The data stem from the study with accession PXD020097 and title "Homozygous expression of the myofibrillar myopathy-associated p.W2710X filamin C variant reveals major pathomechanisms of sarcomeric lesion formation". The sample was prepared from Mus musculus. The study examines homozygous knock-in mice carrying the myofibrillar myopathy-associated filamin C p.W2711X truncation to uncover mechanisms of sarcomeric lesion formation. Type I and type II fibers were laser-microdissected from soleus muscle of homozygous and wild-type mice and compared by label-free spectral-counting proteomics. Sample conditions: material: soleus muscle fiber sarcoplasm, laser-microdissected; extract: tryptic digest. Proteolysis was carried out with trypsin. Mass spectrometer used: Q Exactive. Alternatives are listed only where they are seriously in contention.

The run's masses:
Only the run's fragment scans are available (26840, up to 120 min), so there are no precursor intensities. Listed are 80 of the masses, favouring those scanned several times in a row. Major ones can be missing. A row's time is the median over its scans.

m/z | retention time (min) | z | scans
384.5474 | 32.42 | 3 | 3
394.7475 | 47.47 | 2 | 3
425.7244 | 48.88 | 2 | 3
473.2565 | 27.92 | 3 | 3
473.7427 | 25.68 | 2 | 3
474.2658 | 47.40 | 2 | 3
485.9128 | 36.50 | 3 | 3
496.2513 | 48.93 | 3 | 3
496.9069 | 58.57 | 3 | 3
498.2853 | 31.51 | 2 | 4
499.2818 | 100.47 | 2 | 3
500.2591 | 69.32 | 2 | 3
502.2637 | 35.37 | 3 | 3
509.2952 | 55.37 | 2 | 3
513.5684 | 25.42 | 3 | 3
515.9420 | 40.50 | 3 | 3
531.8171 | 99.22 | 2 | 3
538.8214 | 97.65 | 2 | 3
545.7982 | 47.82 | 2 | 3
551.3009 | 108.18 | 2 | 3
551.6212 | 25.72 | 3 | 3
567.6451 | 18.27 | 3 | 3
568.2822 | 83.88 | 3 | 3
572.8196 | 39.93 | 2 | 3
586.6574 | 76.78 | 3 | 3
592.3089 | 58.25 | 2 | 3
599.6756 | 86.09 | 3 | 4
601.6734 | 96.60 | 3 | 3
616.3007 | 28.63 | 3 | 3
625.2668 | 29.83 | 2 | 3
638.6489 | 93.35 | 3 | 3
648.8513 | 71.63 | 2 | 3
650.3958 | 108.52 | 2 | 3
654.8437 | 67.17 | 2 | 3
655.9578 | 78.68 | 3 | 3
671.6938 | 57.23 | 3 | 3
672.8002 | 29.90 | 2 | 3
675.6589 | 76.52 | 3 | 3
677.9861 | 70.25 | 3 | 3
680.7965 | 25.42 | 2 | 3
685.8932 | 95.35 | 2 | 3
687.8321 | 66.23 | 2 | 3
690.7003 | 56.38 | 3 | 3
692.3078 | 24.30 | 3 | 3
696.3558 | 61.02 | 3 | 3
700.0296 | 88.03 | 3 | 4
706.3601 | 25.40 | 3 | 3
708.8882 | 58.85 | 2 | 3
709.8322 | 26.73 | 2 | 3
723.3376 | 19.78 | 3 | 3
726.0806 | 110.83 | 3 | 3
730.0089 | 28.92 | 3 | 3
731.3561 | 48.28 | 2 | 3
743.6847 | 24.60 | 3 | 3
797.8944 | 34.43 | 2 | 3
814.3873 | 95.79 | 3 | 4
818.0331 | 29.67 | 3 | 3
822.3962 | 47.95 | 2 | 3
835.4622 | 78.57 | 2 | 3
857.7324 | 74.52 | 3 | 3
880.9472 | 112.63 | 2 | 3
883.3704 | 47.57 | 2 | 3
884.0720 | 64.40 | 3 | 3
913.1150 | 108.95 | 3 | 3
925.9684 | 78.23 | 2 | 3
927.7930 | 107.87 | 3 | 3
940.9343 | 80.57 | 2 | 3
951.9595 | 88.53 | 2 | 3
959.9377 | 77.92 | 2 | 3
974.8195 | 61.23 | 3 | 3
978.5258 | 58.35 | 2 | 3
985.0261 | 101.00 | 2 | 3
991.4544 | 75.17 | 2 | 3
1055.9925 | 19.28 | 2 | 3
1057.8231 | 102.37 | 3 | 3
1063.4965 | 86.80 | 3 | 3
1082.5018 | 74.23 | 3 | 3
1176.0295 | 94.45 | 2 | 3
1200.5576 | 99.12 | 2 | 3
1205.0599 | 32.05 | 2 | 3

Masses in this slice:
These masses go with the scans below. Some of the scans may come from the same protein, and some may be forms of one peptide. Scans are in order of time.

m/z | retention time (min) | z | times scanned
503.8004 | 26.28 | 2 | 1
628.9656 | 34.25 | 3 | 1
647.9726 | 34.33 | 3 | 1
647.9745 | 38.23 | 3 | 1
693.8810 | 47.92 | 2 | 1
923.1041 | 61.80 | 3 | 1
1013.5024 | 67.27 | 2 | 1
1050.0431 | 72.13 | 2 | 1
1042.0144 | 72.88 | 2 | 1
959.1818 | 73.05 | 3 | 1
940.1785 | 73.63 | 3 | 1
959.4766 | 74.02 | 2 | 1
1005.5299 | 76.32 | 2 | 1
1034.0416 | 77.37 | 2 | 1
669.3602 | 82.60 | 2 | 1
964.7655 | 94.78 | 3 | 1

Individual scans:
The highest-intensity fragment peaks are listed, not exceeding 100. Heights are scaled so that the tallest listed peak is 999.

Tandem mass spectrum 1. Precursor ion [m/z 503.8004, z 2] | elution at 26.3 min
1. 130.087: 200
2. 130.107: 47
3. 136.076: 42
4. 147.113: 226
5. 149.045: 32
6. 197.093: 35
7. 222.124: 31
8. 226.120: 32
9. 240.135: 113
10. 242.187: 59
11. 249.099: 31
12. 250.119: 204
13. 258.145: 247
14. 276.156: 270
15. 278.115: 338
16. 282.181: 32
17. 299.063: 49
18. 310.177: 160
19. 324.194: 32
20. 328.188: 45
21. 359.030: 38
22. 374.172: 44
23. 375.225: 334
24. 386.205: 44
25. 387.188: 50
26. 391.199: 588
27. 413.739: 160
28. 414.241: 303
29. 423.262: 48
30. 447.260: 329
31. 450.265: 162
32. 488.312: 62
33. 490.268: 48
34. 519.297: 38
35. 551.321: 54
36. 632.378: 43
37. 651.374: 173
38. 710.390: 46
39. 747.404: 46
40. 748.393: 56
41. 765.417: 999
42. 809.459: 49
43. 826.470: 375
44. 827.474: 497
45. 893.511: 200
Best match: IKNYIVEK (99%)
From: Titin (Ttn, A2ASS6)
Annotation: 130.087: y1-NH3, 136.076: imm. Y, 147.113: y1, 242.187: b2, 250.119: internal NY-CO, 258.145: y2-H2O, 276.156: y2, 278.115: internal NY, 375.225: y3, 391.199: internal NYI, 447.260: y7^2, 488.312: y4, 490.268: internal NYIV, 519.297: b4, 632.378: b5, 651.374: y5, 747.404: y6-H2O, 748.393: y6-NH3, 765.417: y6, 893.511: y7

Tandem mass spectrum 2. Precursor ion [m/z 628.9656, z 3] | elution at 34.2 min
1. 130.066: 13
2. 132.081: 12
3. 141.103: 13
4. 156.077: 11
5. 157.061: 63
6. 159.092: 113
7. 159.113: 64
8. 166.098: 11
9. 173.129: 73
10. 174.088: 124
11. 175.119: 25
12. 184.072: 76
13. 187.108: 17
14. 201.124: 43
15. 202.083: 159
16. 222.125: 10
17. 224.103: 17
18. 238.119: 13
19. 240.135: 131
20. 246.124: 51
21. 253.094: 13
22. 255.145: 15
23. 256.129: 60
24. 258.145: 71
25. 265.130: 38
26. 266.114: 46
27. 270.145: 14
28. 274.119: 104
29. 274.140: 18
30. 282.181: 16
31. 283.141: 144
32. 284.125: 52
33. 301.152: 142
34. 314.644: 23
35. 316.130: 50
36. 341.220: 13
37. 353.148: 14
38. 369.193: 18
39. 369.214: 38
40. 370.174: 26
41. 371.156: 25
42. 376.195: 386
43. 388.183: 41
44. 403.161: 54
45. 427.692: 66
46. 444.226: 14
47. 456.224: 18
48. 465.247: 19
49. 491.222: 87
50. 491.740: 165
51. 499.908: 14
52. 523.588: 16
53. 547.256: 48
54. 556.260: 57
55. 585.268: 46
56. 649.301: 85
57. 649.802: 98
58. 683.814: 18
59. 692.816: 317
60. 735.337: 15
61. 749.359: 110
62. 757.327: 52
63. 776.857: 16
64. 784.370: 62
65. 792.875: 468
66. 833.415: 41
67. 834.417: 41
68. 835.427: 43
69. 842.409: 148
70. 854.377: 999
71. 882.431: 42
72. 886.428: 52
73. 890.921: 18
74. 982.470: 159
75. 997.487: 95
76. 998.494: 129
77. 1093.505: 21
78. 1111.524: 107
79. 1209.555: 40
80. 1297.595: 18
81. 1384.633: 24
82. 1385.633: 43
Best match: NSVSLSWEKPEHDGGSR (99%)
From: Titin (Ttn, A2ASS6)
Annotation: 159.092: imm. W, 159.113: internal SV-CO, 173.129: internal SL-CO, 174.088: a2, 175.119: y1, 184.072: b2-H2O, 187.108: internal SV, 201.124: internal SL, 202.083: b2, 240.135: internal EK-H2O, 246.124: internal SW-CO, 253.094: internal HD, 256.129: internal SVS-H2O, 258.145: internal EK, 274.119: internal SW, 274.140: internal SVS, 283.141: b3-H2O, 284.125: b3-NH3, 301.152: b3, 314.644: y6^2, 316.130: internal WE, 370.174: b4-H2O, 371.156: b4-NH3, 376.195: y4, 388.183: b4, 403.161: internal SWE, 427.692: y8^2, 444.226: internal WEK, 491.222: y5, 491.740: y9^2, 547.256: y10-H2O^2, 556.260: y10^2, 649.301: y11^2, 649.802: y11^2 M+1, 683.814: y12-H2O^2, 692.816: y12^2, 749.359: y13^2, 757.327: y7, 792.875: y14^2, 842.409: y15^2, 854.377: y8, 982.470: y9, 1093.505: y10-H2O, 1111.524: y10, 1297.595: y11, 1384.633: y12

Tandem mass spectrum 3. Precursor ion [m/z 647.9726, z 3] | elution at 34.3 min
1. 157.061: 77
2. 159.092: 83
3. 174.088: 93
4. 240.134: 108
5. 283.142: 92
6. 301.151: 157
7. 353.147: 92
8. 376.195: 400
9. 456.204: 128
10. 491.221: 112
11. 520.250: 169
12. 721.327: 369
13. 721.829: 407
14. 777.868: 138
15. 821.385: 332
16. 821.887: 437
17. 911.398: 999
Best match: NSVSLSWEKPEH[+57.0215]DGGSR (30%) / NSVSLSWEKPE[+57.0215]HDGGSR (5%)
The site of the modification is ambiguous.
From: Titin (Ttn, A2ASS6), if the peptide is right
Annotation (best match): 159.092: imm. W, 174.088: a2, 283.142: b3-H2O, 301.151: b3, 376.195: y4, 456.204: y8^2, 491.221: y5, 520.250: y9^2, 721.327: y12^2, 721.829: y12^2 M+1, 777.868: y13^2, 821.385: y14^2, 821.887: y14^2 M+1, 911.398: y8

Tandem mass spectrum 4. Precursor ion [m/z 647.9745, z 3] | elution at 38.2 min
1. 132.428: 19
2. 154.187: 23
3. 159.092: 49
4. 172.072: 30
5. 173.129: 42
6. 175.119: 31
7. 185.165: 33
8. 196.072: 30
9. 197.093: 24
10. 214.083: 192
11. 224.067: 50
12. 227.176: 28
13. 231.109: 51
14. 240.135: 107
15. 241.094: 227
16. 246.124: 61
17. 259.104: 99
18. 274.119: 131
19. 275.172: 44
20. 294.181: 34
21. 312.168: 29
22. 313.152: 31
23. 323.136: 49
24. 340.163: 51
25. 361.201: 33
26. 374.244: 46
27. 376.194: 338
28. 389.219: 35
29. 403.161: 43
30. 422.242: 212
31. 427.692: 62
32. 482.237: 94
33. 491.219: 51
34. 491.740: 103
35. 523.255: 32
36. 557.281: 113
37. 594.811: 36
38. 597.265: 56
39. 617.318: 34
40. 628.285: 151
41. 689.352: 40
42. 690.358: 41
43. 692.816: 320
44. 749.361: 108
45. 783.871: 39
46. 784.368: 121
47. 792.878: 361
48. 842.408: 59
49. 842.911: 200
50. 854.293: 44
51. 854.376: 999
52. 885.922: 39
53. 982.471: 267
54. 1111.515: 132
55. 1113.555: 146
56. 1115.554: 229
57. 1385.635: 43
Against scan 2, this peptide measures about 57.03 Da heavier. Shared peaks include scan 2's y8^2, y9, y9^2, y10, y12^2, y13^2, y14^2 and y15^2. Shifted by that mass: that scan's b2 to 259.104.
Best match: [+57.0215]-NSVSLSWEKPEHDGGSR (90%)
From: Titin (Ttn, A2ASS6)
Annotation: 159.092: imm. W, 172.072: b1, 175.119: y1, 231.109: a2, 241.094: b2-H2O, 246.124: internal SW-CO, 259.104: b2, 274.119: internal SW, 340.163: b3-H2O, 376.194: y4, 403.161: internal SWE, 427.692: y8^2, 491.219: y5, 491.740: y9^2, 628.285: y6, 692.816: y12^2, 749.361: y13^2, 783.871: b13^2, 784.368: y14-NH3^2, 792.878: y14^2, 842.408: y15^2, 854.376: y8, 885.922: y16^2, 982.471: y9, 1111.515: y10

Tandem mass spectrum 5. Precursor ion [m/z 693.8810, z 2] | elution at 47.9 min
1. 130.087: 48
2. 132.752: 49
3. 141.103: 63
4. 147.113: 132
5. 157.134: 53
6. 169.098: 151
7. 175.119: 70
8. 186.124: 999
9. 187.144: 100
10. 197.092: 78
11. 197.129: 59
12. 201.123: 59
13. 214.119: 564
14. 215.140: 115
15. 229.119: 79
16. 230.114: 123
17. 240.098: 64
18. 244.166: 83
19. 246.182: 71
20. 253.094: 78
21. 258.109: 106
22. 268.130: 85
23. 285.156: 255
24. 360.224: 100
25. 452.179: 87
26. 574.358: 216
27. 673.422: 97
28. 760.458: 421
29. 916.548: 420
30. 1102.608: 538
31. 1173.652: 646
Best match: NVAGEK[+27.9949]SVTINVK (90%)
From: Titin (Ttn, A2ASS6)
Annotation: 130.087: y1-NH3, 147.113: y1, 186.124: a2, 187.144: internal TI-CO, 197.092: b2-NH3, 197.129: internal TI-H2O, 201.123: internal VT, 214.119: b2, 215.140: internal TI, 240.098: internal AGE-H2O, 246.182: y2, 258.109: internal AGE, 268.130: b3-NH3, 285.156: b3, 360.224: y3, 574.358: y5, 673.422: y6, 760.458: y7, 916.548: y8, 1102.608: y10, 1173.652: y11

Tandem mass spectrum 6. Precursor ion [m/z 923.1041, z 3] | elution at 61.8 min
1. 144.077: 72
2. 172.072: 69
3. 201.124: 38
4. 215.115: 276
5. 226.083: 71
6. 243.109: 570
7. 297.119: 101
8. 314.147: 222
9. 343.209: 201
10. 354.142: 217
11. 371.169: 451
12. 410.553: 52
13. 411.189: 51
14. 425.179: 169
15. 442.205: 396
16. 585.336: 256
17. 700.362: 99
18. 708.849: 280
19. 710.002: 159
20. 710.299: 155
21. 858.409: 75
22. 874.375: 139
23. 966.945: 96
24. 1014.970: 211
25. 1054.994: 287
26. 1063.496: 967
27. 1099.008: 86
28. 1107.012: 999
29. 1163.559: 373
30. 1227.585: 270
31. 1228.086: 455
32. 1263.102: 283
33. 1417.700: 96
Best match: [+57.0215]-NAAGAISPPSEPSDAITC[+57.0215]RDDLEAPR (80%)
From: Titin (Ttn, A2ASS6), if the peptide is right
Annotation: 144.077: a1, 172.072: b1, 201.124: internal IS, 215.115: a2, 226.083: b2-NH3, 243.109: b2, 297.119: b3-NH3, 314.147: b3, 343.209: y3, 354.142: b4-NH3, 371.169: b4, 411.189: internal PPSE, 425.179: b5-NH3, 442.205: b5, 585.336: y5, 700.362: y6, 708.849: y12^2, 858.409: y15^2, 1014.970: y18^2, 1063.496: y19^2, 1107.012: y20^2, 1163.559: y21^2, 1227.585: y23^2, 1228.086: y23^2 M+1, 1263.102: y24^2

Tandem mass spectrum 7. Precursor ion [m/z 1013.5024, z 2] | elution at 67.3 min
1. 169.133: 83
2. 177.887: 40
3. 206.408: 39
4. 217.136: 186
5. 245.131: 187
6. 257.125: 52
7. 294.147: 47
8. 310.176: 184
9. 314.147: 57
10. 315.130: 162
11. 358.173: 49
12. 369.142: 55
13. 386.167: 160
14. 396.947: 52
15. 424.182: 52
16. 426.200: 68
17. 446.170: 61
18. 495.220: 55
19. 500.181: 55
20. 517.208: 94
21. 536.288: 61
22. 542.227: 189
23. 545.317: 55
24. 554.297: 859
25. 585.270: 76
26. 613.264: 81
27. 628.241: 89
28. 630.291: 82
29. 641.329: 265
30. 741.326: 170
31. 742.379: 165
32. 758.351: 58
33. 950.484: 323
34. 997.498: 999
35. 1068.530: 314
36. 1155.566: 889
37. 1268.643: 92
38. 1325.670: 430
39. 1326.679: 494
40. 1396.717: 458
Best match: IMAENAAGISAPSATSPFYK (99%)
From: Titin (Ttn, A2ASS6)
Annotation: 217.136: a2, 245.131: b2, 257.125: internal NAA, 310.176: y2, 314.147: internal NAAG, 315.130: internal AEN, 386.167: internal AENA, 446.170: internal MAEN, 495.220: internal SPFY, 536.288: y4-H2O, 542.227: b5-NH3, 554.297: y4, 613.264: b6-NH3, 630.291: b6, 641.329: y5, 741.326: b8-NH3, 742.379: y6, 758.351: b8, 997.498: y9, 1068.530: y10, 1155.566: y11, 1268.643: y12, 1325.670: y13, 1326.679: y13 M+1, 1396.717: y14

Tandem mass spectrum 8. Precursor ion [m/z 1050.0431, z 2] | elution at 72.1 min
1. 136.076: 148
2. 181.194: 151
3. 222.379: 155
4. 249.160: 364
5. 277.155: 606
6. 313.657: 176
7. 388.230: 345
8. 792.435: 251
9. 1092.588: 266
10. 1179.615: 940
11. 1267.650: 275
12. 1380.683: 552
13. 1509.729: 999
Best match: YILTVENSSGSK[+27.9949]SAFVNVR (40%)
From: Titin (Ttn, A2ASS6), if the peptide is right
Annotation: 136.076: imm. Y, 249.160: a2, 277.155: b2, 388.230: y3, 792.435: y7, 1092.588: y10, 1179.615: y11, 1380.683: y13, 1509.729: y14

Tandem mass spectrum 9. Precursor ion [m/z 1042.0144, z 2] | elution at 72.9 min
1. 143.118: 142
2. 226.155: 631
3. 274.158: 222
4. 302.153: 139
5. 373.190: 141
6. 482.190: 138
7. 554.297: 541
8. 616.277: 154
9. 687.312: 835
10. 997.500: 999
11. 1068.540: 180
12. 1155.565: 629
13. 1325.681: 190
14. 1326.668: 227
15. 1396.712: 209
Best match: [+57.0215]-IMAENAAGISAPSATSPFYK (40%)
From: Titin (Ttn, A2ASS6), if the peptide is right
Annotation: 143.118: a1, 274.158: a2, 302.153: b2, 373.190: b3, 554.297: y4, 616.277: b5, 687.312: b6, 997.500: y9, 1068.540: y10, 1155.565: y11, 1325.681: y13, 1396.712: y14

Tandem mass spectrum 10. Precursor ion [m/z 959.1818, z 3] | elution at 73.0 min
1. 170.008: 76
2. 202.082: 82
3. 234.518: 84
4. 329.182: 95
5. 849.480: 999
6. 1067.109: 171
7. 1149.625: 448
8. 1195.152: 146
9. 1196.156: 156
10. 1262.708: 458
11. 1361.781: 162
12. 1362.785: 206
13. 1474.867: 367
Best match: LTNSAGEATETLNVIVLDK[+57.0215]PGPPTGPVK (25%) / LTNSAGEATETLNVIVLD[+57.0215]KPGPPTGPVK (15%)
The site of the modification is ambiguous.
From: Titin (Ttn, A2ASS6), if the peptide is right
Annotation (best match): 202.082: internal NS, 329.182: b3, 849.480: y9, 1149.625: y11, 1195.152: y23^2, 1262.708: y12, 1361.781: y13, 1362.785: y13 M+1, 1474.867: y14

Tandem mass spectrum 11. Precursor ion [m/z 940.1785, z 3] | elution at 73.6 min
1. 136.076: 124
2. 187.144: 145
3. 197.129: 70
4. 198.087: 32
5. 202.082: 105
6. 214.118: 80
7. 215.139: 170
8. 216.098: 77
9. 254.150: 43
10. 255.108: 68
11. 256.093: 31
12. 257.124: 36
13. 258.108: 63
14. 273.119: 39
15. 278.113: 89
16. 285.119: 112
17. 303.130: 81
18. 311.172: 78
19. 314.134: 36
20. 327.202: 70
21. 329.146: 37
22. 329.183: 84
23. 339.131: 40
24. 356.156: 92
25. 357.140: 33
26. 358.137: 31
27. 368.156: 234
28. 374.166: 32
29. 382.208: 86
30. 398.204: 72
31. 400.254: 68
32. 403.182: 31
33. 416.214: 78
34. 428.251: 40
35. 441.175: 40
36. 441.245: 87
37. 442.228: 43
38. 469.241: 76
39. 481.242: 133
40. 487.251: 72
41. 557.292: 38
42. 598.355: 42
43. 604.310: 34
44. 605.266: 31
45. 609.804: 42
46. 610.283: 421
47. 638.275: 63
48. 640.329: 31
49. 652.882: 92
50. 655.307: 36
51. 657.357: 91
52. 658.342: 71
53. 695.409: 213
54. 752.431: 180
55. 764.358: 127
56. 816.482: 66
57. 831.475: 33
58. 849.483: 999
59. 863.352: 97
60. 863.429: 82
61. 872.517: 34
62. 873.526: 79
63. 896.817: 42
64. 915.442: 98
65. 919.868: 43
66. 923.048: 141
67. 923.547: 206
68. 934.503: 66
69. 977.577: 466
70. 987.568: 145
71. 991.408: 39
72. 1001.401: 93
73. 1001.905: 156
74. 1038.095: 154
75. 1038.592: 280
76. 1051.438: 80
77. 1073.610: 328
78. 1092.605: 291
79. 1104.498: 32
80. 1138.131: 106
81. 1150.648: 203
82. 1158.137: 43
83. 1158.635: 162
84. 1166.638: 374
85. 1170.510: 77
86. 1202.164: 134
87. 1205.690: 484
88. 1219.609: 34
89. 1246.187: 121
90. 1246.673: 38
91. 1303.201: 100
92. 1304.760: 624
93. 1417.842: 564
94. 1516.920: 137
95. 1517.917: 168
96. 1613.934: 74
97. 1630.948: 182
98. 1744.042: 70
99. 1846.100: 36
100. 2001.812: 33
Best match: LTNSAGEATETLNVIVLDKPGPPTGPVK (99%)
From: Titin (Ttn, A2ASS6)
Annotation: 187.144: a2, 197.129: b2-H2O, 198.087: internal TN-H2O, 202.082: internal NS, 214.118: internal NV, 215.139: b2, 216.098: internal TN, 254.150: internal GPV, 255.108: internal NSA-H2O, 258.108: internal AGE, 273.119: internal NSA, 285.119: internal TNS-H2O, 303.130: internal TNS, 311.172: b3-H2O, 327.202: internal LNV, 329.146: internal AGEA, 329.183: b3, 374.166: internal TNSA, 398.204: b4-H2O, 400.254: y4, 403.182: internal ATET, 416.214: b4, 428.251: internal TLNV, 469.241: b5-H2O, 487.251: b5, 598.355: y6, 652.882: y13^2, 655.307: b7-H2O, 695.409: y7, 752.431: y8, 831.475: y9-H2O, 849.483: y9, 872.517: y17^2, 923.048: y18^2, 923.547: y18^2 M+1, 934.503: p-NH3^3, 977.577: y10, 987.568: y19^2, 1038.095: y20^2, 1038.592: y20^2 M+1, 1073.610: y21^2, 1092.605: y11, 1138.131: y22^2, 1158.137: y23-NH3^2, 1166.638: y23^2, 1202.164: y24^2, 1205.690: y12, 1304.760: y13, 1417.842: y14, 1516.920: y15, 1517.917: y15 M+1, 1613.934: y16-NH3, 1630.948: y16, 1744.042: y17

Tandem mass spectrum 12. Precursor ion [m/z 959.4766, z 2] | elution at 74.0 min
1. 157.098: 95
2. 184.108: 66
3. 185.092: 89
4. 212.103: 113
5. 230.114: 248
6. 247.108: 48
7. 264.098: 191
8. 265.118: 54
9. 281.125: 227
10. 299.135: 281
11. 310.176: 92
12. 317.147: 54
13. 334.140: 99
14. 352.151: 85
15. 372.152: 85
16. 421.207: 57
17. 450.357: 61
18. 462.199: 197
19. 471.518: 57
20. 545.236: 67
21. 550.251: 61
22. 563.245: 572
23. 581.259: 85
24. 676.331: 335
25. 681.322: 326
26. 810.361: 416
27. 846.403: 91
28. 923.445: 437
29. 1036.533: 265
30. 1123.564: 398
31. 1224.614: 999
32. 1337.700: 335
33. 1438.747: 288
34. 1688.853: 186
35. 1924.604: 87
Best match: [+57.0215]-ATSYTITSLIENQEYK (70%)
From: Titin (Ttn, A2ASS6), if the peptide is right
Annotation: 212.103: b2-H2O, 230.114: b2, 247.108: internal YT-H2O, 265.118: internal YT, 299.135: b3-H2O, 310.176: y2, 317.147: b3, 334.140: internal TSY-H2O, 352.151: internal TSY, 372.152: internal ENQ, 421.207: y3-H2O, 462.199: b4-H2O, 550.251: y4-NH3, 563.245: b5-H2O, 581.259: b5, 676.331: b6-H2O, 681.322: y5, 810.361: y6, 923.445: y7, 1036.533: y8, 1123.564: y9, 1224.614: y10, 1337.700: y11, 1438.747: y12, 1688.853: y14

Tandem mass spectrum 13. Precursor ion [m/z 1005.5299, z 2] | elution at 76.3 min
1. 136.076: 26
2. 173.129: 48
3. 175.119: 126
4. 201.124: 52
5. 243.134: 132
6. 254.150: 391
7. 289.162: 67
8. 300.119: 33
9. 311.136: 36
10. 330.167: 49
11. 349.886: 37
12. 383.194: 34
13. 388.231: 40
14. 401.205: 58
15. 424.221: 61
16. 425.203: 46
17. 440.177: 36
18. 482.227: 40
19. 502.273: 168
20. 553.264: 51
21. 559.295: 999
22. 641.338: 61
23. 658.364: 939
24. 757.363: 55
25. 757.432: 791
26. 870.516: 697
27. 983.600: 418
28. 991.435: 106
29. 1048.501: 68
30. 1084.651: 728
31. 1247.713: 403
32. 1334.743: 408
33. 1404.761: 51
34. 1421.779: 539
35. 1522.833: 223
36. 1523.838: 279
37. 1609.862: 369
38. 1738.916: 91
Best match: ASIESTSSYTLLVVGNVNR (99%)
From: Titin (Ttn, A2ASS6)
Annotation: 136.076: imm. Y, 173.129: internal SI-CO, 175.119: y1, 201.124: internal SI, 243.134: internal IE, 254.150: b3-H2O, 289.162: y2, 330.167: internal SIE, 383.194: b4-H2O, 388.231: y3, 401.205: b4, 502.273: y4, 559.295: y5, 641.338: y6-NH3, 658.364: y6, 757.432: y7, 870.516: y8, 983.600: y9, 1084.651: y10, 1247.713: y11, 1334.743: y12, 1404.761: y13-NH3, 1421.779: y13, 1522.833: y14, 1523.838: y14 M+1, 1609.862: y15, 1738.916: y16

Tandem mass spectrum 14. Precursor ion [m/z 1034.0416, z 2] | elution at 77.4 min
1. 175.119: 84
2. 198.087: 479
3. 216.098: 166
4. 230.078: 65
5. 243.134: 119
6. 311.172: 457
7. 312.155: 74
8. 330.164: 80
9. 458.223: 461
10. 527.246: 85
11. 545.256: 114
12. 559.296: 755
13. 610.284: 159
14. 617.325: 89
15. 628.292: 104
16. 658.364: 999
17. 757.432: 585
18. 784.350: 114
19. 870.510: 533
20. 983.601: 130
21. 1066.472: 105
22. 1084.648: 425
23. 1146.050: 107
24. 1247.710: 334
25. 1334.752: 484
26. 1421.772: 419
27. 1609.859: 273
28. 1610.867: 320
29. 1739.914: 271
Relative to scan 13, this peptide measures about 57.02 Da heavier. Shared peaks include scan 13's y7, y8, y9, y10, y11, y12, y13 and y15. Moved by the same mass: that scan's b4 to 458.223.
Best match: [+57.0215]-ASIESTSSYTLLVVGNVNR (70%)
From: Titin (Ttn, A2ASS6), if the peptide is right
Annotation: 175.119: y1, 198.087: b2-H2O, 216.098: b2, 243.134: internal IE, 311.172: b3-H2O, 312.155: internal SIE-H2O, 330.164: internal SIE, 458.223: b4, 527.246: b5-H2O, 545.256: b5, 559.296: y5, 628.292: b6-H2O, 658.364: y6, 757.432: y7, 870.510: y8, 983.601: y9, 1066.472: b10-H2O, 1084.648: y10, 1247.710: y11, 1334.752: y12, 1421.772: y13, 1609.859: y15, 1610.867: y15 M+1

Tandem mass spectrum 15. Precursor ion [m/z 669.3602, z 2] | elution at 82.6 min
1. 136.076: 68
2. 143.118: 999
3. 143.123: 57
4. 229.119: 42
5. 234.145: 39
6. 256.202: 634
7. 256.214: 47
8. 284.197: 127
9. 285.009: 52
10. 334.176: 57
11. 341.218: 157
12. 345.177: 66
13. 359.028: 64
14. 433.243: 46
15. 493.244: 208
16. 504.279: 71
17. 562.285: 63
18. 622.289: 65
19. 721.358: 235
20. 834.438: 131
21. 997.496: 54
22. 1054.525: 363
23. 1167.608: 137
Best match: [+57.0215]-ILGYIVEMQSK (85%)
From: Titin (Ttn, A2ASS6)
Annotation: 136.076: imm. Y, 143.118: a1, 229.119: internal VE, 234.145: y2, 256.202: a2, 284.197: b2, 334.176: internal LGY, 341.218: b3, 345.177: y3-NH3, 433.243: internal GYIV, 493.244: y4, 504.279: b4, 622.289: y5, 721.358: y6, 834.438: y7, 997.496: y8, 1054.525: y9, 1167.608: y10

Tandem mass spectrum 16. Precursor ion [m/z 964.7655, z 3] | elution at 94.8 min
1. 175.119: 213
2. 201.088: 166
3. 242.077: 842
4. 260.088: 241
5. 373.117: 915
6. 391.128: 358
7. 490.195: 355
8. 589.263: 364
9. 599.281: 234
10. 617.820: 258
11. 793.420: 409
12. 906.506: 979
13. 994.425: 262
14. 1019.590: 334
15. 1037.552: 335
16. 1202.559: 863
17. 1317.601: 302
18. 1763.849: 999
Best match: [+57.0215]-DSMVVC[+57.0215]WGHPDSDGGSEIINYIVER (40%)
From: Titin (Ttn, A2ASS6), if the peptide is right
Annotation: 175.119: y1, 242.077: b2-H2O, 260.088: b2, 373.117: b3-H2O, 391.128: b3, 490.195: b4, 589.263: b5, 793.420: y6, 906.506: y7, 1019.590: y8, 1763.849: y16

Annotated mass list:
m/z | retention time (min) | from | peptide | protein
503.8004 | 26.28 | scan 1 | IKNYIVEK | Ttn
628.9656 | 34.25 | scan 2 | NSVSLSWEKPEHDGGSR | Ttn
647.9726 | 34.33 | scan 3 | NSVSLSWEKPEH[+57.0215]DGGSR (only a guess) | Ttn, if the peptide is right
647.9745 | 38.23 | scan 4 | [+57.0215]-NSVSLSWEKPEHDGGSR | Ttn
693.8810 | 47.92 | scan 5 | NVAGEK[+27.9949]SVTINVK | Ttn
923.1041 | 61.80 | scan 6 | [+57.0215]-NAAGAISPPSEPSDAITC[+57.0215]RDDLEAPR (uncertain) | Ttn, if the peptide is right
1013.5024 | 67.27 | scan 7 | IMAENAAGISAPSATSPFYK | Ttn
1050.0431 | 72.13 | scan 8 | YILTVENSSGSK[+27.9949]SAFVNVR (only a guess) | Ttn, if the peptide is right
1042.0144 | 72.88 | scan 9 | [+57.0215]-IMAENAAGISAPSATSPFYK (only a guess) | Ttn, if the peptide is right
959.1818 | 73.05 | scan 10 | LTNSAGEATETLNVIVLDK[+57.0215]PGPPTGPVK (only a guess) | Ttn, if the peptide is right
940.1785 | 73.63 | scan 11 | LTNSAGEATETLNVIVLDKPGPPTGPVK | Ttn
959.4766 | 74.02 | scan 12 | [+57.0215]-ATSYTITSLIENQEYK (uncertain) | Ttn, if the peptide is right
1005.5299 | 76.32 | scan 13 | ASIESTSSYTLLVVGNVNR | Ttn
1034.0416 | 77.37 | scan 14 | [+57.0215]-ASIESTSSYTLLVVGNVNR (uncertain) | Ttn, if the peptide is right
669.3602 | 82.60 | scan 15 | [+57.0215]-ILGYIVEMQSK | Ttn
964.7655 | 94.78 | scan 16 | [+57.0215]-DSMVVC[+57.0215]WGHPDSDGGSEIINYIVER (only a guess) | Ttn, if the peptide is right

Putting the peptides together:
- Scans 1, 2, 4, 5, 7, 11, 13 and 15: 7 peptides of Titin (Ttn, A2ASS6). These scans cover residues 23518-23537, 23694-23712, 23772-23779, 23852-23879, 24011-24038 and 24409-24421 of its 35213 residues. Scans 3, 6, 8, 9, 10, 12, 14 and 16 may belong here too.